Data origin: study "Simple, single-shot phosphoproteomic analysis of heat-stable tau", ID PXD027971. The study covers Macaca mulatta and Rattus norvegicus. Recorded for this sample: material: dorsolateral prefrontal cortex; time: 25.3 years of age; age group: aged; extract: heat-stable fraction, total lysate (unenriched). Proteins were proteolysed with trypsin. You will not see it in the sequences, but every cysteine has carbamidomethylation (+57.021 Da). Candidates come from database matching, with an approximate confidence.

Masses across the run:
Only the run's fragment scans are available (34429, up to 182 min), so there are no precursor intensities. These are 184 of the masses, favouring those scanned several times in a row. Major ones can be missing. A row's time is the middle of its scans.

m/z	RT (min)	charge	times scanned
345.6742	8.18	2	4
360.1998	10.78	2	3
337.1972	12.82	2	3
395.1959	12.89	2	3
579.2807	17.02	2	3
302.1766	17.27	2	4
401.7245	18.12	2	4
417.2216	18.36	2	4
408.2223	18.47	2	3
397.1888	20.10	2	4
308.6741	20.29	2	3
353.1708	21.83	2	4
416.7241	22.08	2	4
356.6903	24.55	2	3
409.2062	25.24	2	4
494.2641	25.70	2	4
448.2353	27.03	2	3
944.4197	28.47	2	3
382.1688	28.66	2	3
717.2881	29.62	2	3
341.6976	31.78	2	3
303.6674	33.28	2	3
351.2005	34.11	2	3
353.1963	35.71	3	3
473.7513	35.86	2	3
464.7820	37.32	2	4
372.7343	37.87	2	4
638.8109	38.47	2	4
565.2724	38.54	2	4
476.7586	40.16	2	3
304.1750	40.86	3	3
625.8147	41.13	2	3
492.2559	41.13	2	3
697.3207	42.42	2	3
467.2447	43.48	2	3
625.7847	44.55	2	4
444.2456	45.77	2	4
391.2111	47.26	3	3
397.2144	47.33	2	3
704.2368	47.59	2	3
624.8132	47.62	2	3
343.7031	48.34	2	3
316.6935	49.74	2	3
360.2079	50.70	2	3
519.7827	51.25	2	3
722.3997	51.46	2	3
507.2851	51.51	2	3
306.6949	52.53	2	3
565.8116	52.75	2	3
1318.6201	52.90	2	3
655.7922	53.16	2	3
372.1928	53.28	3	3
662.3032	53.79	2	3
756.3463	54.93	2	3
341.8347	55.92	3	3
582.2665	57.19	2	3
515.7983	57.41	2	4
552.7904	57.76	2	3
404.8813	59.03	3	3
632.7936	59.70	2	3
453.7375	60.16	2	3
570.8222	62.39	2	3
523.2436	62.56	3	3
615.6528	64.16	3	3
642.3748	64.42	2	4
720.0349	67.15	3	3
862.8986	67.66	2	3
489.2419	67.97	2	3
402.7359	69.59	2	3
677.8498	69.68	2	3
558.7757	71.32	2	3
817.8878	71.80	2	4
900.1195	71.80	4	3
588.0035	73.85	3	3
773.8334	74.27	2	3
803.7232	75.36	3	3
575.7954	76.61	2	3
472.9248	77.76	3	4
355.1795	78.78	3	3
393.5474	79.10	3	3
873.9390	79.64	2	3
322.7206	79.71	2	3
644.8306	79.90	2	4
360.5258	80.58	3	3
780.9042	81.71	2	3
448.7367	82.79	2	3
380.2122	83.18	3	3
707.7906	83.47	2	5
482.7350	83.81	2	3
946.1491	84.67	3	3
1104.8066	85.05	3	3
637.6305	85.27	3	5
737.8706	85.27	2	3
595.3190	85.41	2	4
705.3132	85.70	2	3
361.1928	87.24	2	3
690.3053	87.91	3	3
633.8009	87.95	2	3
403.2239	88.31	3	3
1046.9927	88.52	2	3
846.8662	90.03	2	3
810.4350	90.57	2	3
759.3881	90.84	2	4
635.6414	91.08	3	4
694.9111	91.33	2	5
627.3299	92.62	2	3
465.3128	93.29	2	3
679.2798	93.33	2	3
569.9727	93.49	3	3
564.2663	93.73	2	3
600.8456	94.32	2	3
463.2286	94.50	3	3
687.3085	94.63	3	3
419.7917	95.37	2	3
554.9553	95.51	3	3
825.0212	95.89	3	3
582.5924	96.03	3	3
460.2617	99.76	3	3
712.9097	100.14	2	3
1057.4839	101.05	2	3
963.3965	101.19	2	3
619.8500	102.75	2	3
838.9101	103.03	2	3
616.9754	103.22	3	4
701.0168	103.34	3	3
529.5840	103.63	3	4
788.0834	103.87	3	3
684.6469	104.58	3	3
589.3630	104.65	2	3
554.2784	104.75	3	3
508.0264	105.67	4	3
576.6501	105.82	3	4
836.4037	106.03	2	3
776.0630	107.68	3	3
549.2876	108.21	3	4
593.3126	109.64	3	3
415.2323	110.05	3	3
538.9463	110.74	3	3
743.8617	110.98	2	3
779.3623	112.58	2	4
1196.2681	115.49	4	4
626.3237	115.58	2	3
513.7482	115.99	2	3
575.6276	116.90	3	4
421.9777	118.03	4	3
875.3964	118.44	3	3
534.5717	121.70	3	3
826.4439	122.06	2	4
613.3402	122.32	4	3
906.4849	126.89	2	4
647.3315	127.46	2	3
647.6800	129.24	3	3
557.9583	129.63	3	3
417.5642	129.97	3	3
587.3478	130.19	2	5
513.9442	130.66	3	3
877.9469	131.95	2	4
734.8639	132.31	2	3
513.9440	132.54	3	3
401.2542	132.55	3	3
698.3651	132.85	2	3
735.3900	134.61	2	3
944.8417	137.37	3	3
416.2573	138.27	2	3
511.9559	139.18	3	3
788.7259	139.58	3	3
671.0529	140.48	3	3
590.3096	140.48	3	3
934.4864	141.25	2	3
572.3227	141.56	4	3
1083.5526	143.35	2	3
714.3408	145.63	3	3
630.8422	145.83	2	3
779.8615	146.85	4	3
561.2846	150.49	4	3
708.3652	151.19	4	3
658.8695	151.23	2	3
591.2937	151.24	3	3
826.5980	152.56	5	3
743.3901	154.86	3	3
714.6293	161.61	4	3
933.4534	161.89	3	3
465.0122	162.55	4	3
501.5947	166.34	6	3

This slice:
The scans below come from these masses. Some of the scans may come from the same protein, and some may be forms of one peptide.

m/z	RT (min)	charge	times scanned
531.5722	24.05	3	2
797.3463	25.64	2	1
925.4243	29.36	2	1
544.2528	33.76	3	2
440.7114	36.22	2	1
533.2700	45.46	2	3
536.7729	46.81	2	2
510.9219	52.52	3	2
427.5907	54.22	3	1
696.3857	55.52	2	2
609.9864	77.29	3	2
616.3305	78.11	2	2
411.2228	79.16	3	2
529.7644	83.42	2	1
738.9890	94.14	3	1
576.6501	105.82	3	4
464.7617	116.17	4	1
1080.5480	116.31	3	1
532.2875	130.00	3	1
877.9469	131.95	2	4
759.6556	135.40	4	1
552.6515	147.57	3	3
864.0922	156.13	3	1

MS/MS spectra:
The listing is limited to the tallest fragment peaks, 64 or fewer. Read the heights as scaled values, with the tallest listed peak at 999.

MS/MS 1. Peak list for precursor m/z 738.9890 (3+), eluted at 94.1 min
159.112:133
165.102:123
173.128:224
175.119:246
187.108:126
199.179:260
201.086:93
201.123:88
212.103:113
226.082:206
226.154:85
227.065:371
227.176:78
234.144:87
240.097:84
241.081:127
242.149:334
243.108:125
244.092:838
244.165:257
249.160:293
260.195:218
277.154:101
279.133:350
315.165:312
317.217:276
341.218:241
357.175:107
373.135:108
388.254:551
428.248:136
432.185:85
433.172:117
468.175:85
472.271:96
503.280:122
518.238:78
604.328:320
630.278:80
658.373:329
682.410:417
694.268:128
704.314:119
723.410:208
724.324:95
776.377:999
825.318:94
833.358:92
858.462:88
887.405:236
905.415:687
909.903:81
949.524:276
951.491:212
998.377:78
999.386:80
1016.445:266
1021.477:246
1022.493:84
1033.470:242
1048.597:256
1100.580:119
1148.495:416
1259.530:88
Fragment matches: none
Peptide call: unassigned
Seems to contain ions of: DQEGYTMLQDQEGDTDAGLK/3 at m/z 738.66, with b2 (244.092), y2 (260.195), y3 (317.217), b3 (373.135), y4 (388.254), y5 (503.280), y6 (604.328), b6 (694.268), y8 (776.377), y9 (905.415)

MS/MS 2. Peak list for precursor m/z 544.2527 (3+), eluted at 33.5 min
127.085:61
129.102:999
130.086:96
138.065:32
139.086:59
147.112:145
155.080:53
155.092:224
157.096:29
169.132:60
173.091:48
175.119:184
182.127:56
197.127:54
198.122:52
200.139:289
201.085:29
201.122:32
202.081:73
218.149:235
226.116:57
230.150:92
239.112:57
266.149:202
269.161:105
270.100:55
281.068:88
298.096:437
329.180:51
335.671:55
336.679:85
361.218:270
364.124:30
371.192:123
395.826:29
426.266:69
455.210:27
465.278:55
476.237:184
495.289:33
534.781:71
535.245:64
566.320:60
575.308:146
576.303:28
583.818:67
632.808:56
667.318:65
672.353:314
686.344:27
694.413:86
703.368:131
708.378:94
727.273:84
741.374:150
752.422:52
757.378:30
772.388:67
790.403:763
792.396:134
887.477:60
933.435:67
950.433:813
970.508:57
Fragment matches: y1 +K (147.112), y2 +A (218.149), y4 +EE (476.237), y5 +V (575.308), y6 +P (672.353), y6^2 (336.679), y11^2 (632.808), b2 +AK (200.139), b7 (792.396), y1-H2O (129.102), y1-NH3 (130.086), y2-NH3 (201.122), y3-H2O (329.180), y7-H3PO4 (741.374), y7-H3PO4^2 (371.192), y8-NH3 (950.433), y9-H3PO4 (970.508), y11-H3PO4^2 (583.818), y12-H3PO4^2 (667.318), b2-H2O (182.127), b3-H3PO4 (269.161), b5-H3PO4 (465.278), b6-H3PO4 (566.320), b7-H3PO4 (694.413), PV-CO internal (169.132), EA-CO internal (173.091), PV internal (197.127), EA internal (201.085), TK internal (230.150), S[Phospho]PV internal (364.124), PVEE internal (455.210)
Peptide call: AKS[Phospho]PVTKS[Phospho]PVEEAK
Est. probability: 0.99
Protein: Neurofilament medium polypeptide (NEFM, F6XT64)

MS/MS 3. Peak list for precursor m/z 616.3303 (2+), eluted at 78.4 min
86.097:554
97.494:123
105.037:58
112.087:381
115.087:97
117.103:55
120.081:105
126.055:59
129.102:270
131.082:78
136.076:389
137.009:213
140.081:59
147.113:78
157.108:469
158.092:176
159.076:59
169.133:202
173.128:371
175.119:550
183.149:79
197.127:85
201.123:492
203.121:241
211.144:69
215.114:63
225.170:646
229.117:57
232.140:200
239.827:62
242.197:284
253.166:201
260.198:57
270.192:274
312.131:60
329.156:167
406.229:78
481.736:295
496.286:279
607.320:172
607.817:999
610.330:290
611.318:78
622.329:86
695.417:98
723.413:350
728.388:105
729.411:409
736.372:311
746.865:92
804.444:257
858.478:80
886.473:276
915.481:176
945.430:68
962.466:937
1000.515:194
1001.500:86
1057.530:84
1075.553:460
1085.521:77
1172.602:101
Fragment matches: y1 +R (175.119), y2 +G (232.140), y5 +LYN (622.329), y6 +N (736.372), y8 +PE (962.466), y8^2 (481.736), y9 +L (1075.553), b2 +RL (270.192), b4 +PE (496.286), b5 +N (610.330), b6 +L (723.413), b7 +Y (886.473), b8 +N (1000.515), b9 +G (1057.530), y1-H2O (157.108), y1-NH3 (158.092), y2-NH3 (215.114), y3-NH3 (329.156), b2-NH3 (253.166), a2 (242.197), a6 (695.417), a7 (858.478), precursor-H2O^2 (607.320), precursor-NH3^2 (607.817), LP-CO internal (183.149), LP internal (211.144), immonium L/I (86.097), immonium R-NH3 (112.087), immonium Y (136.076)
Peptide call: RLPENLYNGR
Est. probability: 0.99
Protein: Cytochrome b-c1 complex subunit 7 (EGK_19143, G7MZT3)

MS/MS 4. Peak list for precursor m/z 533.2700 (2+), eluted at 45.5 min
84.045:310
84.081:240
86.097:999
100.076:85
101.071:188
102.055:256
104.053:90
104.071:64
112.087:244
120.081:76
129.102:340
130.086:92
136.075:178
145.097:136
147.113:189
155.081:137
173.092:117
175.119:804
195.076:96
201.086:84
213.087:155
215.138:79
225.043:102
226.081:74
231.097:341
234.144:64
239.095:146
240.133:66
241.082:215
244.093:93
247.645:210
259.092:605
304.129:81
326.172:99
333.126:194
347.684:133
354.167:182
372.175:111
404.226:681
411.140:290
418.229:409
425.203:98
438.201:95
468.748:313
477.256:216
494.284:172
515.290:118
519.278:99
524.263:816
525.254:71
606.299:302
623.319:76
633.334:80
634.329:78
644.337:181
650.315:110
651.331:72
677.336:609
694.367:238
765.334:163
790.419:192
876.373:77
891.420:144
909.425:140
Fragment matches: y1 +R (175.119), y3 +YR (494.284), y4 +E (623.319), y5 +A (694.367), y5^2 (347.684), y6^2 +I (404.226), y7^2 +E (468.748), b2 +EE (259.092), b3 +I (372.175), b7 (891.420), y3-NH3 (477.256), y4-NH3 (606.299), y5-NH3 (677.336), y6-NH3 (790.419), b2-H2O (241.082), b3-H2O (354.167), b4-H2O (425.203), a1 (102.055), a2 (231.097), precursor-H2O^2 (524.263), AE-CO internal (173.092), AE internal (201.086), immonium E-H2O (84.045), immonium L/I (86.097), immonium R-NH3 (112.087), immonium Y (136.075)
Peptide call: EEIAEYRR
Est. probability: 0.99
Protein: Neurofilament medium polypeptide (NEFM, F6XT64)

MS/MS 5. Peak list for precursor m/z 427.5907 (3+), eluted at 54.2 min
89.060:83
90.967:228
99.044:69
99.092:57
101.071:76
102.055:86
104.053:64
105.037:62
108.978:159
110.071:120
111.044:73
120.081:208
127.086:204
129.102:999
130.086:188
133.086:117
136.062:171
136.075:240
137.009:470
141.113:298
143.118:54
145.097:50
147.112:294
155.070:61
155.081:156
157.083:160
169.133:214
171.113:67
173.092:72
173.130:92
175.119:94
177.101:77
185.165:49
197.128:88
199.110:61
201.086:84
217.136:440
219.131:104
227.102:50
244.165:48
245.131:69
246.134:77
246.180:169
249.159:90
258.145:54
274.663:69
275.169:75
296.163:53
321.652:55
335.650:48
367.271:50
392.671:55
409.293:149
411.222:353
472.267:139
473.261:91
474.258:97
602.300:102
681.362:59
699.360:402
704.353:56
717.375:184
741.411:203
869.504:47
Fragment matches: y1 +K (147.112), y2 +V (246.180), y7 (741.411), y8 +K (869.504), y1-H2O (129.102), y1-NH3 (130.086), b2-NH3 (199.110), b3-NH3 (296.163), immonium E (102.055)
Peptide call: KSPVKPTAPEVK
Est. probability: 0.90
Protein: Neurofilament medium polypeptide (NEFM, F6XT64)

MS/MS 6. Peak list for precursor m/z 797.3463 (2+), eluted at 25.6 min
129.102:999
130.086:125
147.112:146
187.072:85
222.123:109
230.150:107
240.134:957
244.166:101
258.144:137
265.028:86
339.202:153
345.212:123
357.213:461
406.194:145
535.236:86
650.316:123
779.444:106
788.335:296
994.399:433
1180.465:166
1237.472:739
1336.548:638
Fragment matches: y1 +K (147.112), y4 +GSD (406.194), y5 +E (535.236), y10 (994.399), y12 +GE (1180.465), y13 +G (1237.472), y14 +V (1336.548), b2 +EK (258.144), b3 +V (357.213), y1-H2O (129.102), y1-NH3 (130.086), b2-H2O (240.134), b3-H2O (339.202), a2 (230.150), precursor-H2O^2 (788.335), GE internal (187.072)
Peptide call: EKVGGEGGSEEEGSDK
Est. probability: 0.90
Protein: Neurofilament medium polypeptide (NEFM, F6XT64)

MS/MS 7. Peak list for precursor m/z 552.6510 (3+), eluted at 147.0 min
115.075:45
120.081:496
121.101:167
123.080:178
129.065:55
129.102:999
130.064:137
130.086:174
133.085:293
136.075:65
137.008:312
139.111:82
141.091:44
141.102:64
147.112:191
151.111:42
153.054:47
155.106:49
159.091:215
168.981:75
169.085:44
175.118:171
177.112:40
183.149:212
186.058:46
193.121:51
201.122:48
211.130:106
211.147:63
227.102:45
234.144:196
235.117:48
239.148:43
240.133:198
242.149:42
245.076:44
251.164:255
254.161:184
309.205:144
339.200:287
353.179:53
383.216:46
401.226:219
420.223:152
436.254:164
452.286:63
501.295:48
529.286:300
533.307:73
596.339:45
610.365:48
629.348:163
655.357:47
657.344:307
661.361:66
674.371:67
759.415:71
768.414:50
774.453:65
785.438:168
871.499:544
Fragment matches: y1 +K (147.112), y2 +S (234.144), y3 +W (420.223), y4 +L (533.307), y5 +Q (661.361), y6 +L (774.453), y7 +P (871.499), y7^2 (436.254), b2 +RP (254.161), b3 +F (401.226), b4 +Q (529.286), b5 +Q (657.344), b6 +K (785.438), y1-H2O (129.102), y1-NH3 (130.086), b3-H2O (383.216), b6-NH3 (768.414), a4 (501.295), a5 (629.348), LQ internal (242.149), PLQ internal (339.200), PLQL internal (452.286), immonium F (120.081), immonium W (159.091)
Peptide call: RPFQQKPLQLWSK
Est. probability: 0.99
Protein: SH3 and multiple ankyrin repeat domains protein 3 (SHANK3, F7G443)

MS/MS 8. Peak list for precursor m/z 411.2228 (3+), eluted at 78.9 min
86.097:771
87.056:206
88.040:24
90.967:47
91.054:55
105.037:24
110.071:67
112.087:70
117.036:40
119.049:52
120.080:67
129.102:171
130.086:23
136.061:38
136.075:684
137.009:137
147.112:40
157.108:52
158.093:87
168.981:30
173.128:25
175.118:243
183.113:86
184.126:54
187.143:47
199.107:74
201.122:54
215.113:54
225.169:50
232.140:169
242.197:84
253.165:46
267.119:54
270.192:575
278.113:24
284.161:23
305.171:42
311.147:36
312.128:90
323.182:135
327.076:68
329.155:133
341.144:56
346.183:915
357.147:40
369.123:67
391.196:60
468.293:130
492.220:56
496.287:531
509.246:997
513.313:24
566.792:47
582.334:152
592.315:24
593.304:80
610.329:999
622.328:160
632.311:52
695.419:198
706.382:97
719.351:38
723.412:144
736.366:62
The same neutral mass as scan 3, at another charge. The peaks in common include scan 3's b2, b4, b5, b6, y1, y2, y5 and y6.
Fragment matches: y1 +R (175.118), y2 +G (232.140), y3 +N (346.183), y4 +Y (509.246), y5 +L (622.328), y6 +N (736.366), b2 +RL (270.192), b3^2 +P (184.126), b4 +E (496.287), b5 +N (610.329), b6 +L (723.412), y1-H2O (157.108), y1-NH3 (158.093), y2-NH3 (215.113), y3-NH3 (329.155), y4-NH3 (492.220), y6-NH3 (719.351), b2-NH3 (253.165), b5-H2O (592.315), b5-NH3 (593.304), b6-NH3 (706.382), a2 (242.197), a4 (468.293), a5 (582.334), a6 (695.419), YN internal (278.113), PEN internal (341.144), NLY internal (391.196), immonium L/I (86.097), immonium N (87.056), immonium R-NH3 (112.087), immonium Y (136.075)
Peptide call: RLPENLYNGR
Est. probability: 0.99
Protein: Cytochrome b-c1 complex subunit 7 (EGK_19143, G7MZT3)

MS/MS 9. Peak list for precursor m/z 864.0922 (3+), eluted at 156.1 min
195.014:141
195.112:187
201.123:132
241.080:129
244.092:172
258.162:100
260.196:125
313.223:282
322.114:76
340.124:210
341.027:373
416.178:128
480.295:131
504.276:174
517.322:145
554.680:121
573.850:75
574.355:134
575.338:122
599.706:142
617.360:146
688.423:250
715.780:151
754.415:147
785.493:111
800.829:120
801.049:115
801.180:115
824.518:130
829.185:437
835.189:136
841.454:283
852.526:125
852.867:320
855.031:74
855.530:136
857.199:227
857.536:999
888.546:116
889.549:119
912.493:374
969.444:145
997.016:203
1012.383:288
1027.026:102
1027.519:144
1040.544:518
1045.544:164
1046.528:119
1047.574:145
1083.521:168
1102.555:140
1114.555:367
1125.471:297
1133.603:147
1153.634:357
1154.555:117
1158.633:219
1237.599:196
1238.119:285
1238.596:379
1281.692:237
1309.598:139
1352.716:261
Fragment matches: y4 (504.276), y5 +I (617.360), y6 +H (754.415), y7 +S (841.454), y8 +A (912.493), y9 +Q (1040.544), y10 +I (1153.634), y11 +Q (1281.692), y12 +A (1352.716), b3 +SN[Deamidated]H (340.124), b9 (1012.383), b10 +L (1125.471), b12 +LA (1309.598), b3-H2O (322.114)
Peptide call: SN[Deamidated]HEEEVADLLAQIQASHITVER
Est. probability: 0.95
Protein: Neurofilament medium polypeptide (NEFM, F6XT64)

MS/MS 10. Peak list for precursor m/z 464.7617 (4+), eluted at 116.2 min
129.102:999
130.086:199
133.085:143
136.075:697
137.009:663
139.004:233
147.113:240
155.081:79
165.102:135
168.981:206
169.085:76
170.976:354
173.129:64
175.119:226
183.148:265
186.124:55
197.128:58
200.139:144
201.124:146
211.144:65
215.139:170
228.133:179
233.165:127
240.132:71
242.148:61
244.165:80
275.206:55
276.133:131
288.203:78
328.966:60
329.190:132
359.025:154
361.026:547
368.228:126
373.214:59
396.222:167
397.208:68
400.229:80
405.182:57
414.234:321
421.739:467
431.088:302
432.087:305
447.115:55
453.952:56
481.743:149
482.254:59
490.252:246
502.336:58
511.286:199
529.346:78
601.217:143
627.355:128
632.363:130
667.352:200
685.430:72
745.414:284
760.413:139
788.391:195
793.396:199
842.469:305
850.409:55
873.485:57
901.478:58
Fragment matches: y1 +K (147.113), y8 (745.414), y8^2 (373.214), y9 +P (842.469), y9^2 (421.739), b2 +KG (186.124), b4 +LD (414.234), b5 +P (511.286), b7 +YN (788.391), b8 +I (901.478), y1-H2O (129.102), y1-NH3 (130.086), b4-H2O (396.222), b4-NH3 (397.208), a8 (873.485), immonium Y (136.075)
Peptide call: KGLDPYNILPPKGASGTK
Est. probability: 0.90
Protein: Cytochrome c oxidase subunit 5B, mitochondrial (LOC707227, A0A5F8A157)

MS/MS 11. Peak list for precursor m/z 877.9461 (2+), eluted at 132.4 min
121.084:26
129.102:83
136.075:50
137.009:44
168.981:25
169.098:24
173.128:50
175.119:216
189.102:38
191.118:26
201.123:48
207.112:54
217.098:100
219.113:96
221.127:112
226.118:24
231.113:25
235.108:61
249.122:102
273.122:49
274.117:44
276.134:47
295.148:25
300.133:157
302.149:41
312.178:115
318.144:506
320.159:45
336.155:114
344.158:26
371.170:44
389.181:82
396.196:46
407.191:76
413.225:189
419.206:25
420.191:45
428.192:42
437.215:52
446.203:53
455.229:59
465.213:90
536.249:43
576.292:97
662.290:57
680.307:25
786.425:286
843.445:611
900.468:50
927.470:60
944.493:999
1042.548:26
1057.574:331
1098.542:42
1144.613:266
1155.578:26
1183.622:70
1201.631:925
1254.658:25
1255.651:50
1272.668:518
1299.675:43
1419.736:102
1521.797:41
Fragment matches: y1 +R (175.119), y2 +H (312.178), y3 +T (413.225), y4 +Y (576.292), y6 +PL (786.425), y7 +G (843.445), y8 +T (944.493), y9 +I (1057.574), y10 +S (1144.613), y11 +G (1201.631), y12 +A (1272.668), y13 +F (1419.736), b2 +FS (235.108), b3 +T (336.155), y2-NH3 (295.148), y3-NH3 (396.196), y8-NH3 (927.470), y11-H2O (1183.622), y12-H2O (1254.658), y12-NH3 (1255.651), b2-H2O (217.098), b3-H2O (318.144), b4-H2O (465.213), b5-H2O (536.249), b7-H2O (680.307), a2 (207.112), SI-CO internal (173.128), FA-CO internal (191.118), SI internal (201.123), FA internal (219.113), TF-CO internal (221.127), TF-H2O internal (231.113), TF internal (249.122), FAG internal (276.134), TFA-H2O internal (302.149), TFA internal (320.159), STFA internal (407.191), immonium Y (136.075)
Peptide call: FSTFAGSITGPLYTHR
Est. probability: 0.99
Protein: Neurofilament medium polypeptide (NEFM, F6XT64)

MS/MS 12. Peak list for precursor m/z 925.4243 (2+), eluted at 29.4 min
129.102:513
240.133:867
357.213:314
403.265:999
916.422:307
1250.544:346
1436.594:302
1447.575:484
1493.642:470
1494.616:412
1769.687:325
Against scan 6, the neutral mass is about 256.16 Da heavier. Shared peaks include scan 6's b3. Moved by the same mass: that scan's y1 to 403.265 (y4 here), y10 to 1250.544 (y13 here), y13 to 1493.642 (y16 here).
Fragment matches: y4 (403.265), y13 (1250.544), y16 +GGE (1493.642), b3 +EKV (357.213), b15 (1447.575), y1-H2O (129.102), b2-H2O (240.133), precursor-H2O^2 (916.422)
Peptide call: EKVGGEGGSEEEGSDKGAK
Est. probability: 0.60
Other candidates: something else (confidence 0.40)
Protein: Neurofilament medium polypeptide (NEFM, F6XT64), if the peptide is right

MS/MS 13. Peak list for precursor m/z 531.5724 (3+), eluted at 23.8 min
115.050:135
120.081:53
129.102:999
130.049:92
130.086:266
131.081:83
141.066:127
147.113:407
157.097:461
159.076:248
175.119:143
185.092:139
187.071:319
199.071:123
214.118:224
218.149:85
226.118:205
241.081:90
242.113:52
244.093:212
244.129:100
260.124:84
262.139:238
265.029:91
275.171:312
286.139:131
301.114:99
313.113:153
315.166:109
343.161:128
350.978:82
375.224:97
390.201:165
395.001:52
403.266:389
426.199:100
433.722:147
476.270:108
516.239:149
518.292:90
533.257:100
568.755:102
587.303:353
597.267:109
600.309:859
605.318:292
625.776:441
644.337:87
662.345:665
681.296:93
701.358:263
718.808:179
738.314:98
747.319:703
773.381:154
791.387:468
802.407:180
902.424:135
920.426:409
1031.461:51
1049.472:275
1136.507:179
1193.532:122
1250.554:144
Fragment matches: y1 +K (147.113), y2 +A (218.149), y3 +G (275.171), y4 +K (403.266), y5 +D (518.292), y6 +S (605.318), y7 +G (662.345), y8 +E (791.387), y9 +E (920.426), y10 +E (1049.472), y11 +S (1136.507), y11^2 (568.755), y12 +G (1193.532), y12^2 (597.267), y13 +G (1250.554), y13^2 (625.776), y15^2 +GE (718.808), y16^2 +G (747.319), b2 +VG (157.097), b3 +G (214.118), b4 +E (343.161), y1-NH3 (130.086), y7-H2O (644.337), y8-H2O (773.381), y9-H2O (902.424), y10-H2O (1031.461), y10-H2O^2 (516.239), y14-H2O^2 (681.296), y16-H2O^2 (738.314), a2 (129.102), a4 (315.166), GG internal (115.050), GE-CO internal (159.076), GE internal (187.071), GGE internal (244.093), DK internal (244.129), GGEG internal (301.114)
Peptide call: VGGEGGSEEEGSDKGAK
Est. probability: 0.99
Protein: Neurofilament medium polypeptide (NEFM, F6XT64)

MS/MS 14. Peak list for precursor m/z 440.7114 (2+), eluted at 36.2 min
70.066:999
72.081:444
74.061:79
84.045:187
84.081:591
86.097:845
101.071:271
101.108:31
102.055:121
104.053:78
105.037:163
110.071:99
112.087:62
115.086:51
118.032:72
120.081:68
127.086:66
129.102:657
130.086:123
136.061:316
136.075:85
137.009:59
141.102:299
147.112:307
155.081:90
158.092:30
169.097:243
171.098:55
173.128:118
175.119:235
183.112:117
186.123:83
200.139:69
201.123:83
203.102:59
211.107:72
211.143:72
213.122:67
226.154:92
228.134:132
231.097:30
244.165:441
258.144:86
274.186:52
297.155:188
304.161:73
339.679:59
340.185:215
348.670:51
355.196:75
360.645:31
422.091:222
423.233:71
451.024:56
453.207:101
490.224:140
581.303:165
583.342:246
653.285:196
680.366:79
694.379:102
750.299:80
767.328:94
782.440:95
Fragment matches: none
Peptide call: no peptide assigned

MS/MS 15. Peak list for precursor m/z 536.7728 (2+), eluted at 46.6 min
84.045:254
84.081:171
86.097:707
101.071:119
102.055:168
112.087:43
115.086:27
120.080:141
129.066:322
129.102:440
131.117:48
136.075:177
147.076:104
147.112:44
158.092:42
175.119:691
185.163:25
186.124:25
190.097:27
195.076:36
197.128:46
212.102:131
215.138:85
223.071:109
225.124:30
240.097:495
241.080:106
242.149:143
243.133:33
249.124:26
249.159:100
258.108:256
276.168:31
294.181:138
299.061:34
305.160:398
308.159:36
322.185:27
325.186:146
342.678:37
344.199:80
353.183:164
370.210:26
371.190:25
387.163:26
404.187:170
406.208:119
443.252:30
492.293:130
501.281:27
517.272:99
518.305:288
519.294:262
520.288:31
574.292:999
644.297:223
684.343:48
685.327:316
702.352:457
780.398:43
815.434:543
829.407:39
Fragment matches: y1 +R (175.119), y3 +ND (404.187), y4 +L (517.272), y5 +G (574.292), y6 +Q (702.352), y7 +L (815.434), b2 +EQ (258.108), b3 +L (371.190), y1-NH3 (158.092), y3-NH3 (387.163), y6-H2O (684.343), y6-NH3 (685.327), y6-H2O^2 (342.678), b2-H2O (240.097), b2-NH3 (241.080), b3-H2O (353.183), a1 (102.055), QL internal (242.149), QLQ internal (370.210), immonium E-H2O (84.045), immonium L/I (86.097), immonium Q (101.071), immonium R-NH3 (112.087)
Peptide call: EQLQGLNDR
Est. probability: 0.99
Protein: Neurofilament medium polypeptide (NEFM, F6XT64) (or a close relative)

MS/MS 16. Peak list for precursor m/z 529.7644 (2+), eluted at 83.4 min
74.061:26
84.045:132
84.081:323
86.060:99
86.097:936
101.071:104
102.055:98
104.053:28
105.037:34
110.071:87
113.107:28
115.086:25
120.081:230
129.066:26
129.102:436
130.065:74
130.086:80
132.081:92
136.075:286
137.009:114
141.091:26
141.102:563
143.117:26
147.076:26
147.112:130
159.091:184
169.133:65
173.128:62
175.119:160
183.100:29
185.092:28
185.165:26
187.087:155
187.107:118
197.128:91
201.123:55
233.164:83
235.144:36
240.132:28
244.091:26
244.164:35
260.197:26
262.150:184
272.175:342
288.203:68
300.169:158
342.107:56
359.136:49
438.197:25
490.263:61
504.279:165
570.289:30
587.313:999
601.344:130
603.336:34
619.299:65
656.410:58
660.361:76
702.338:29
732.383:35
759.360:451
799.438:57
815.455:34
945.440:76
Fragment matches: y1 +R (175.119), y2 +S (262.150), y4 +VE (490.263), y5 +P (587.313), y6 +D (702.338), y7 +G (759.360), y8 +W (945.440), b2 +LW (300.169), y5-NH3 (570.289), a2 (272.175), PV-CO internal (169.133), PV internal (197.128), WGD internal (359.136), immonium E-H2O (84.045), immonium L/I (86.097), immonium E (102.055), immonium W (159.091)
Peptide call: LWGDPVESR
Est. probability: 0.99
Protein: SH3 and multiple ankyrin repeat domains protein 3 (SHANK3, F7G443)

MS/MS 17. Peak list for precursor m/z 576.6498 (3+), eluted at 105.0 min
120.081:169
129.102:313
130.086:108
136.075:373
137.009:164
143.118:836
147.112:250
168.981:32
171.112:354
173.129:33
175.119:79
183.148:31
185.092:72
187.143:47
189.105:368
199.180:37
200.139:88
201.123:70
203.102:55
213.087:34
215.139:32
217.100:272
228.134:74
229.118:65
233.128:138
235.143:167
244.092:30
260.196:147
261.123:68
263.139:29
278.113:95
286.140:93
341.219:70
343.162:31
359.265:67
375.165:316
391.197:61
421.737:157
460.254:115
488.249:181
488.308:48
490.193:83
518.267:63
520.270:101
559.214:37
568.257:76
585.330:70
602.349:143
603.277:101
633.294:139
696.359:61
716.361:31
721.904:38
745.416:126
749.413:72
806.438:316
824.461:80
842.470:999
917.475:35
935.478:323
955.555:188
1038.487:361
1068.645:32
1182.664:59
Compared with scan 10, the neutral mass is about 128.09 Da lighter. The peaks in common include that scan's y1, y8, y9 and y9^2. Moved by the same mass: scan 10's b4 to 286.140 (b3 here).
Fragment matches: y1 +K (147.112), y6 (520.270), y8 +PK (745.416), y9 +P (842.470), y9^2 (421.737), y10 +L (955.555), y11 +I (1068.645), y12 +N (1182.664), y14^2 +PY (721.904), b2 +GL (171.112), b3 +D (286.140), y1-H2O (129.102), y1-NH3 (130.086), y9-H2O (824.461), a2 (143.118), DP-CO internal (185.092), NI-CO internal (200.139), LD-CO internal (201.123), DP internal (213.087), NI internal (228.134), LD internal (229.118), PY-CO internal (233.128), PY internal (261.123), YN internal (278.113), NIL internal (341.219), PYN internal (375.165), YNI internal (391.197), PYNI internal (488.249), DPYN internal (490.193), immonium Y (136.075)
Peptide call: GLDPYNILPPKGASGTK
Est. probability: 0.99
Protein: Cytochrome c oxidase subunit 5B, mitochondrial (LOC707227, A0A5F8A157)

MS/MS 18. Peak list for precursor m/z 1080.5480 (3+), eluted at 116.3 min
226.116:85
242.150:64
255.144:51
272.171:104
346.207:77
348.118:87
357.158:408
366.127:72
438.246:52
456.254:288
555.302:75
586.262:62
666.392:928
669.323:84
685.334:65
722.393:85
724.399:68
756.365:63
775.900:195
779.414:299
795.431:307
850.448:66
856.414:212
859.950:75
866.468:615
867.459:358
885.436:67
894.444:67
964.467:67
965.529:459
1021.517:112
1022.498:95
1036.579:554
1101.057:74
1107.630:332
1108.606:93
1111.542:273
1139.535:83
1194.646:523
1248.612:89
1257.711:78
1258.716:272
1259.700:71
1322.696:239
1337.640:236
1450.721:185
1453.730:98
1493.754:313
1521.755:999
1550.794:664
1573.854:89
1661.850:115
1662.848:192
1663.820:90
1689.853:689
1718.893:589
Fragment matches: y2 +PR (272.171), y4 +PS (456.254), y6 +PL (666.392), y7 +E (795.431), y8 +A (866.468), y9 +V (965.529), y10 +A (1036.579), y11 +A (1107.630), y12 +S (1194.646), y13 +Q (1322.696), y14 +M (1453.730), y15 +P (1550.794), y15^2 (775.900), y17 +PA (1718.893), y17^2 (859.950), b3 +LAG (242.150), b8 (856.414), b11 +PGT (1111.542), b13 +PE (1337.640), b13^2 (669.323), b14 +L (1450.721), b15 +A (1521.755), b17 +PA (1689.853), y2-NH3 (255.144), y4-H2O (438.246), b18-NH3^2 (885.436), a15 (1493.754), a17 (1661.850), PMQ internal (357.158), PMQSAA internal (586.262), a17+i (1662.848)
Peptide call: LAGAEEERPGTPELAPAPMQSAAVAEPLPSPR
Est. probability: 0.99
Protein: SH3 and multiple ankyrin repeat domains protein 3 (SHANK3, F7G443)

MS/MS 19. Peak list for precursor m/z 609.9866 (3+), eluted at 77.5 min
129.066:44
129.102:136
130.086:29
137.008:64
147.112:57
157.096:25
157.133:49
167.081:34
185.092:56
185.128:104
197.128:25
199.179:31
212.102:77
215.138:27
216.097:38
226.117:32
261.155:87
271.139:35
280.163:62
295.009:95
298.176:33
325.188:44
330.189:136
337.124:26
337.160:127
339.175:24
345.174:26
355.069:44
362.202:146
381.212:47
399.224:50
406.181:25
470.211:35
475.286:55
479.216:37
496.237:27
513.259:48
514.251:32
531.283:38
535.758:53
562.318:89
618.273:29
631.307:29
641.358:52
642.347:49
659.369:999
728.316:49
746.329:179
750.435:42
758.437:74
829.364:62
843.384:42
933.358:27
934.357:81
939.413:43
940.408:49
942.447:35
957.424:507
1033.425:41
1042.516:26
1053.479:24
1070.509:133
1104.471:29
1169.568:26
Fragment matches: y1 +K (147.112), y2 +N (261.155), y3 +T (362.202), y4 +I (475.286), y5 +S (562.318), y6 +P (659.369), y6^2 (330.189), y7 +V (758.437), b2 +GA (129.066), b3 +S (216.097), b7 (631.307), b8 +D (746.329), b9 +P (843.384), b10 +N (957.424), b10^2 (479.216), b11 +L (1070.509), b11^2 (535.758), b12 +V (1169.568), y1-H2O (129.102), y1-NH3 (130.086), y3-NH3 (345.174), y6-H2O (641.358), y6-NH3 (642.347), b8-H2O (728.316), b10-H2O (939.413), b10-H2O^2 (470.211), b11-NH3 (1053.479), a11 (1042.516), PS-CO internal (157.096), PS-H2O internal (167.081), PS internal (185.092), VP internal (197.128), PN internal (212.102), IT internal (215.138), PSI-H2O internal (280.163), PSI internal (298.176), PNL internal (325.188), PSIT internal (399.224)
Peptide call: GASGTKEDPNLVPSITNK
Est. probability: 0.99
Protein: Cytochrome c oxidase subunit 5B, mitochondrial (LOC707227, A0A5F8A157)

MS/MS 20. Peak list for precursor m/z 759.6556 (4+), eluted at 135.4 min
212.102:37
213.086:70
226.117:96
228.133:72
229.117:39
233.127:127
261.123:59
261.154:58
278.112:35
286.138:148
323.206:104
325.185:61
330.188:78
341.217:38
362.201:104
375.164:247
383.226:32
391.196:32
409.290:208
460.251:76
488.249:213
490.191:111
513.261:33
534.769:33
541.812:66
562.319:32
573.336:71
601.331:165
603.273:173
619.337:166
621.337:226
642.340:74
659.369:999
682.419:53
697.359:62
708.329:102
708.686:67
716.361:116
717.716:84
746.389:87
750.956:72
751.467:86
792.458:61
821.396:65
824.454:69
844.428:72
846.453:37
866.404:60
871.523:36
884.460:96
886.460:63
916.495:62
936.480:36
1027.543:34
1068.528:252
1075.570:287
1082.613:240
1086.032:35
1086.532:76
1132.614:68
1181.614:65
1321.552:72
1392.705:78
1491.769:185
Compared with scan 19, this peptide measures about 1207.66 Da heavier. Recurring here: scan 19's y2, y3, y5, y6 and y6^2.
Fragment matches: y2 +NK (261.154), y3 +T (362.201), y5 +SI (562.319), y6 +P (659.369), y6^2 (330.188), y8 +LV (871.523), y10 +PN (1082.613), y10^2 (541.812), y21^2 (1075.570), b3 +GLD (286.138), b8 (886.460), y6-NH3 (642.340), b17-H2O^2 (846.453), PPK internal (323.206), PNL internal (325.185), NIL internal (341.217), PYN internal (375.164), YNI internal (391.196), PYNI internal (488.249), DPYN internal (490.191), PSITN internal (513.261), PYNIL internal (601.331)
Peptide call: GLDPYNILPPKGASGTKEDPNLVPSITNK
Est. probability: 0.90
Protein: Cytochrome c oxidase subunit 5B, mitochondrial (LOC707227, A0A5F8A157)

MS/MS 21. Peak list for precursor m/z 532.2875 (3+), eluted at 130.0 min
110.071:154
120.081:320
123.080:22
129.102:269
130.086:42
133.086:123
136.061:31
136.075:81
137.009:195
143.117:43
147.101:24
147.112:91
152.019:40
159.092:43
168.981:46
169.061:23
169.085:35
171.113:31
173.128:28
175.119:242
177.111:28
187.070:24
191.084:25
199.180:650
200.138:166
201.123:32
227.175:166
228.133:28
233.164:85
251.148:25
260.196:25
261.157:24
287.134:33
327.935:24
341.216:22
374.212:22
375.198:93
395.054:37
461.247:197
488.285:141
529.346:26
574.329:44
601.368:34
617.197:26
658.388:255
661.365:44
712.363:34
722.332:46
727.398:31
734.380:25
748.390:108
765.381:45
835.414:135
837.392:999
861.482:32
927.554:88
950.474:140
Fragment matches: y1 +R (175.119), y3 +AQ (374.212), y4 +S (461.247), y5 +I (574.329), y6 +S (661.365), y7 +S (748.390), y8 +L (861.482), b2 +LF (261.157), b7 (734.380), a2 (233.164), immonium F (120.081)
Peptide call: LFSSLGELSSISAQR
Est. probability: 0.99
Protein: SH3 and multiple ankyrin repeat domains protein 3 (SHANK3, F7G443)

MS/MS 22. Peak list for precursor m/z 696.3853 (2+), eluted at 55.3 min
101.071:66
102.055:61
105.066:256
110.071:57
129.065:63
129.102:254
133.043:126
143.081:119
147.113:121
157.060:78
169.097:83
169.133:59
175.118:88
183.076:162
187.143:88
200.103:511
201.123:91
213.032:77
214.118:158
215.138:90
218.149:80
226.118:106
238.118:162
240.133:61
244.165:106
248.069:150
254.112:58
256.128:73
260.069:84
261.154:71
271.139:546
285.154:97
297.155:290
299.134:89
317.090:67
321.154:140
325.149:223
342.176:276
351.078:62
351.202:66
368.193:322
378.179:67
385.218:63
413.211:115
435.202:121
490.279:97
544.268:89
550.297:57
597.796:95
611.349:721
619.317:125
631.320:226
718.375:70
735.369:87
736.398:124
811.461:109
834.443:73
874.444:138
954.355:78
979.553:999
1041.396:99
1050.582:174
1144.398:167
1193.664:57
Fragment matches: y1 +K (147.113), y2 +P (244.165), y6 (611.349), y8 +SI (811.461), y10 +PA (979.553), y10^2 (490.279), y11 +A (1050.582), b2 +AQ (200.103), b3 +A (271.139), b4 +A (342.176), b5 +A (413.211), y1-H2O (129.102), b2-NH3 (183.076), b3-NH3 (254.112), b4-NH3 (325.149), a5 (385.218), AA internal (143.081), AP internal (169.097), SI internal (201.123), AAA internal (214.118), PAS-H2O internal (238.118), AAP internal (240.133), PAS internal (256.128), PAQ internal (297.155), PAQA internal (368.193), immonium Q (101.071)
Peptide call: AQAAAPASIPAQAPK
Est. probability: 0.99
Protein: 60S ribosomal protein L29 (EGK_20409, G7NT15)

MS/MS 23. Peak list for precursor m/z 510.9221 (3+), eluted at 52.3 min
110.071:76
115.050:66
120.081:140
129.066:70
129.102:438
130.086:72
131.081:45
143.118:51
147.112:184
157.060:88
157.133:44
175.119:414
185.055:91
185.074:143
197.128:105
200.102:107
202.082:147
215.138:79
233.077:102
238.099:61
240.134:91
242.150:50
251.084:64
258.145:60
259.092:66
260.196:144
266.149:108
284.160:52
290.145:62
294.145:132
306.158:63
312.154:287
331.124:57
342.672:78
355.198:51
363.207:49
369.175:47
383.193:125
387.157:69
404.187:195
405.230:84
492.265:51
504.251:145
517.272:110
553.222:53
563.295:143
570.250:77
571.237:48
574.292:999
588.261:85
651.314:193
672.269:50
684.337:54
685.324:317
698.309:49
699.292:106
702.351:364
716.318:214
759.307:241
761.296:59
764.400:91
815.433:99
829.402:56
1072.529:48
Relative to scan 15, this peptide measures about 458.21 Da heavier. The peaks in common include that scan's y1, y3, y4, y5, y6 and y7. Shifted by that mass: scan 15's b2 to 716.318 (b6 here), b3 to 829.402 (b7 here).
Fragment matches: y1 +R (175.119), y2 +D (290.145), y3 +N (404.187), y4 +L (517.272), y5 +G (574.292), y6 +Q (702.351), y7 +L (815.433), y9 +EQ (1072.529), b2 +SN (202.082), b3 +E (331.124), b5 +KE (588.261), b6 +Q (716.318), b7 +L (829.402), y3-NH3 (387.157), y6-H2O (684.337), y6-NH3 (685.324), y6-H2O^2 (342.672), b2-NH3 (185.055), b5-H2O (570.250), b5-NH3 (571.237), b6-H2O (698.309), b6-NH3 (699.292), EK-H2O internal (240.134), QL internal (242.150), EK internal (258.145)
Peptide call: SNEKEQLQGLNDR
Est. probability: 0.99
Protein: Neurofilament medium polypeptide (NEFM, F6XT64)

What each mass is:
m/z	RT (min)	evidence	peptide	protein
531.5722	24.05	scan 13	VGGEGGSEEEGSDKGAK	NEFM
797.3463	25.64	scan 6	EKVGGEGGSEEEGSDK	NEFM
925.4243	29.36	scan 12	EKVGGEGGSEEEGSDKGAK (uncertain)	NEFM, if the peptide is right
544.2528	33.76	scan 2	AKS[Phospho]PVTKS[Phospho]PVEEAK	NEFM
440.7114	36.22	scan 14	unlabelled	-
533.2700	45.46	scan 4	EEIAEYRR	NEFM
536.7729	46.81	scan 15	EQLQGLNDR	NEFM (or a close relative)
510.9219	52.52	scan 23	SNEKEQLQGLNDR	NEFM
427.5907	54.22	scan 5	KSPVKPTAPEVK	NEFM
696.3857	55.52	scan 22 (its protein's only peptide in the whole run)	AQAAAPASIPAQAPK	60S ribosomal protein L29 (G7NT15) (rests on one peptide)
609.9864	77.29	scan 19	GASGTKEDPNLVPSITNK	Cytochrome c oxidase subunit 5B, mitochondrial (A0A5F8A157)
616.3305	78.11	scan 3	RLPENLYNGR	Cytochrome b-c1 complex subunit 7 (G7MZT3)
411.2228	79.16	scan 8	RLPENLYNGR	Cytochrome b-c1 complex subunit 7 (G7MZT3)
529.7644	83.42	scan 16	LWGDPVESR	SHANK3
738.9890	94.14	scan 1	unlabelled	-
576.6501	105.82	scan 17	GLDPYNILPPKGASGTK	Cytochrome c oxidase subunit 5B, mitochondrial (A0A5F8A157)
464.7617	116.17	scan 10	KGLDPYNILPPKGASGTK	Cytochrome c oxidase subunit 5B, mitochondrial (A0A5F8A157)
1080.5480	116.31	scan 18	LAGAEEERPGTPELAPAPMQSAAVAEPLPSPR	SHANK3
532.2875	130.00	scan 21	LFSSLGELSSISAQR	SHANK3
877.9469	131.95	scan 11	FSTFAGSITGPLYTHR	NEFM
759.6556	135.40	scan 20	GLDPYNILPPKGASGTKEDPNLVPSITNK	Cytochrome c oxidase subunit 5B, mitochondrial (A0A5F8A157)
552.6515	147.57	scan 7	RPFQQKPLQLWSK	SHANK3
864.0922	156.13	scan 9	SN[Deamidated]HEEEVADLLAQIQASHITVER	NEFM

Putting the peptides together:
- Scans 2, 4, 5, 6, 9, 11, 13, 15 and 23: 9 peptides of Neurofilament medium polypeptide (NEFM, F6XT64). These scans cover residues 99-111, 236-258, 315-322, 412-427, 511-522, 681-694 and 778-796 of its 919 residues. 1 of the peptides could also come from a close relative. Scan 12 may belong here too.
- Scans 7, 16, 18 and 21: 4 peptides of SH3 and multiple ankyrin repeat domains protein 3 (SHANK3, F7G443). These scans cover residues 1223-1254, 1472-1480, 1535-1549 and 1657-1669 of its 1730 residues.
- Scans 10, 17, 19 and 20: 4 peptides of Cytochrome c oxidase subunit 5B, mitochondrial (LOC707227, A0A5F8A157). These scans cover residues 110-139 of its 182 residues.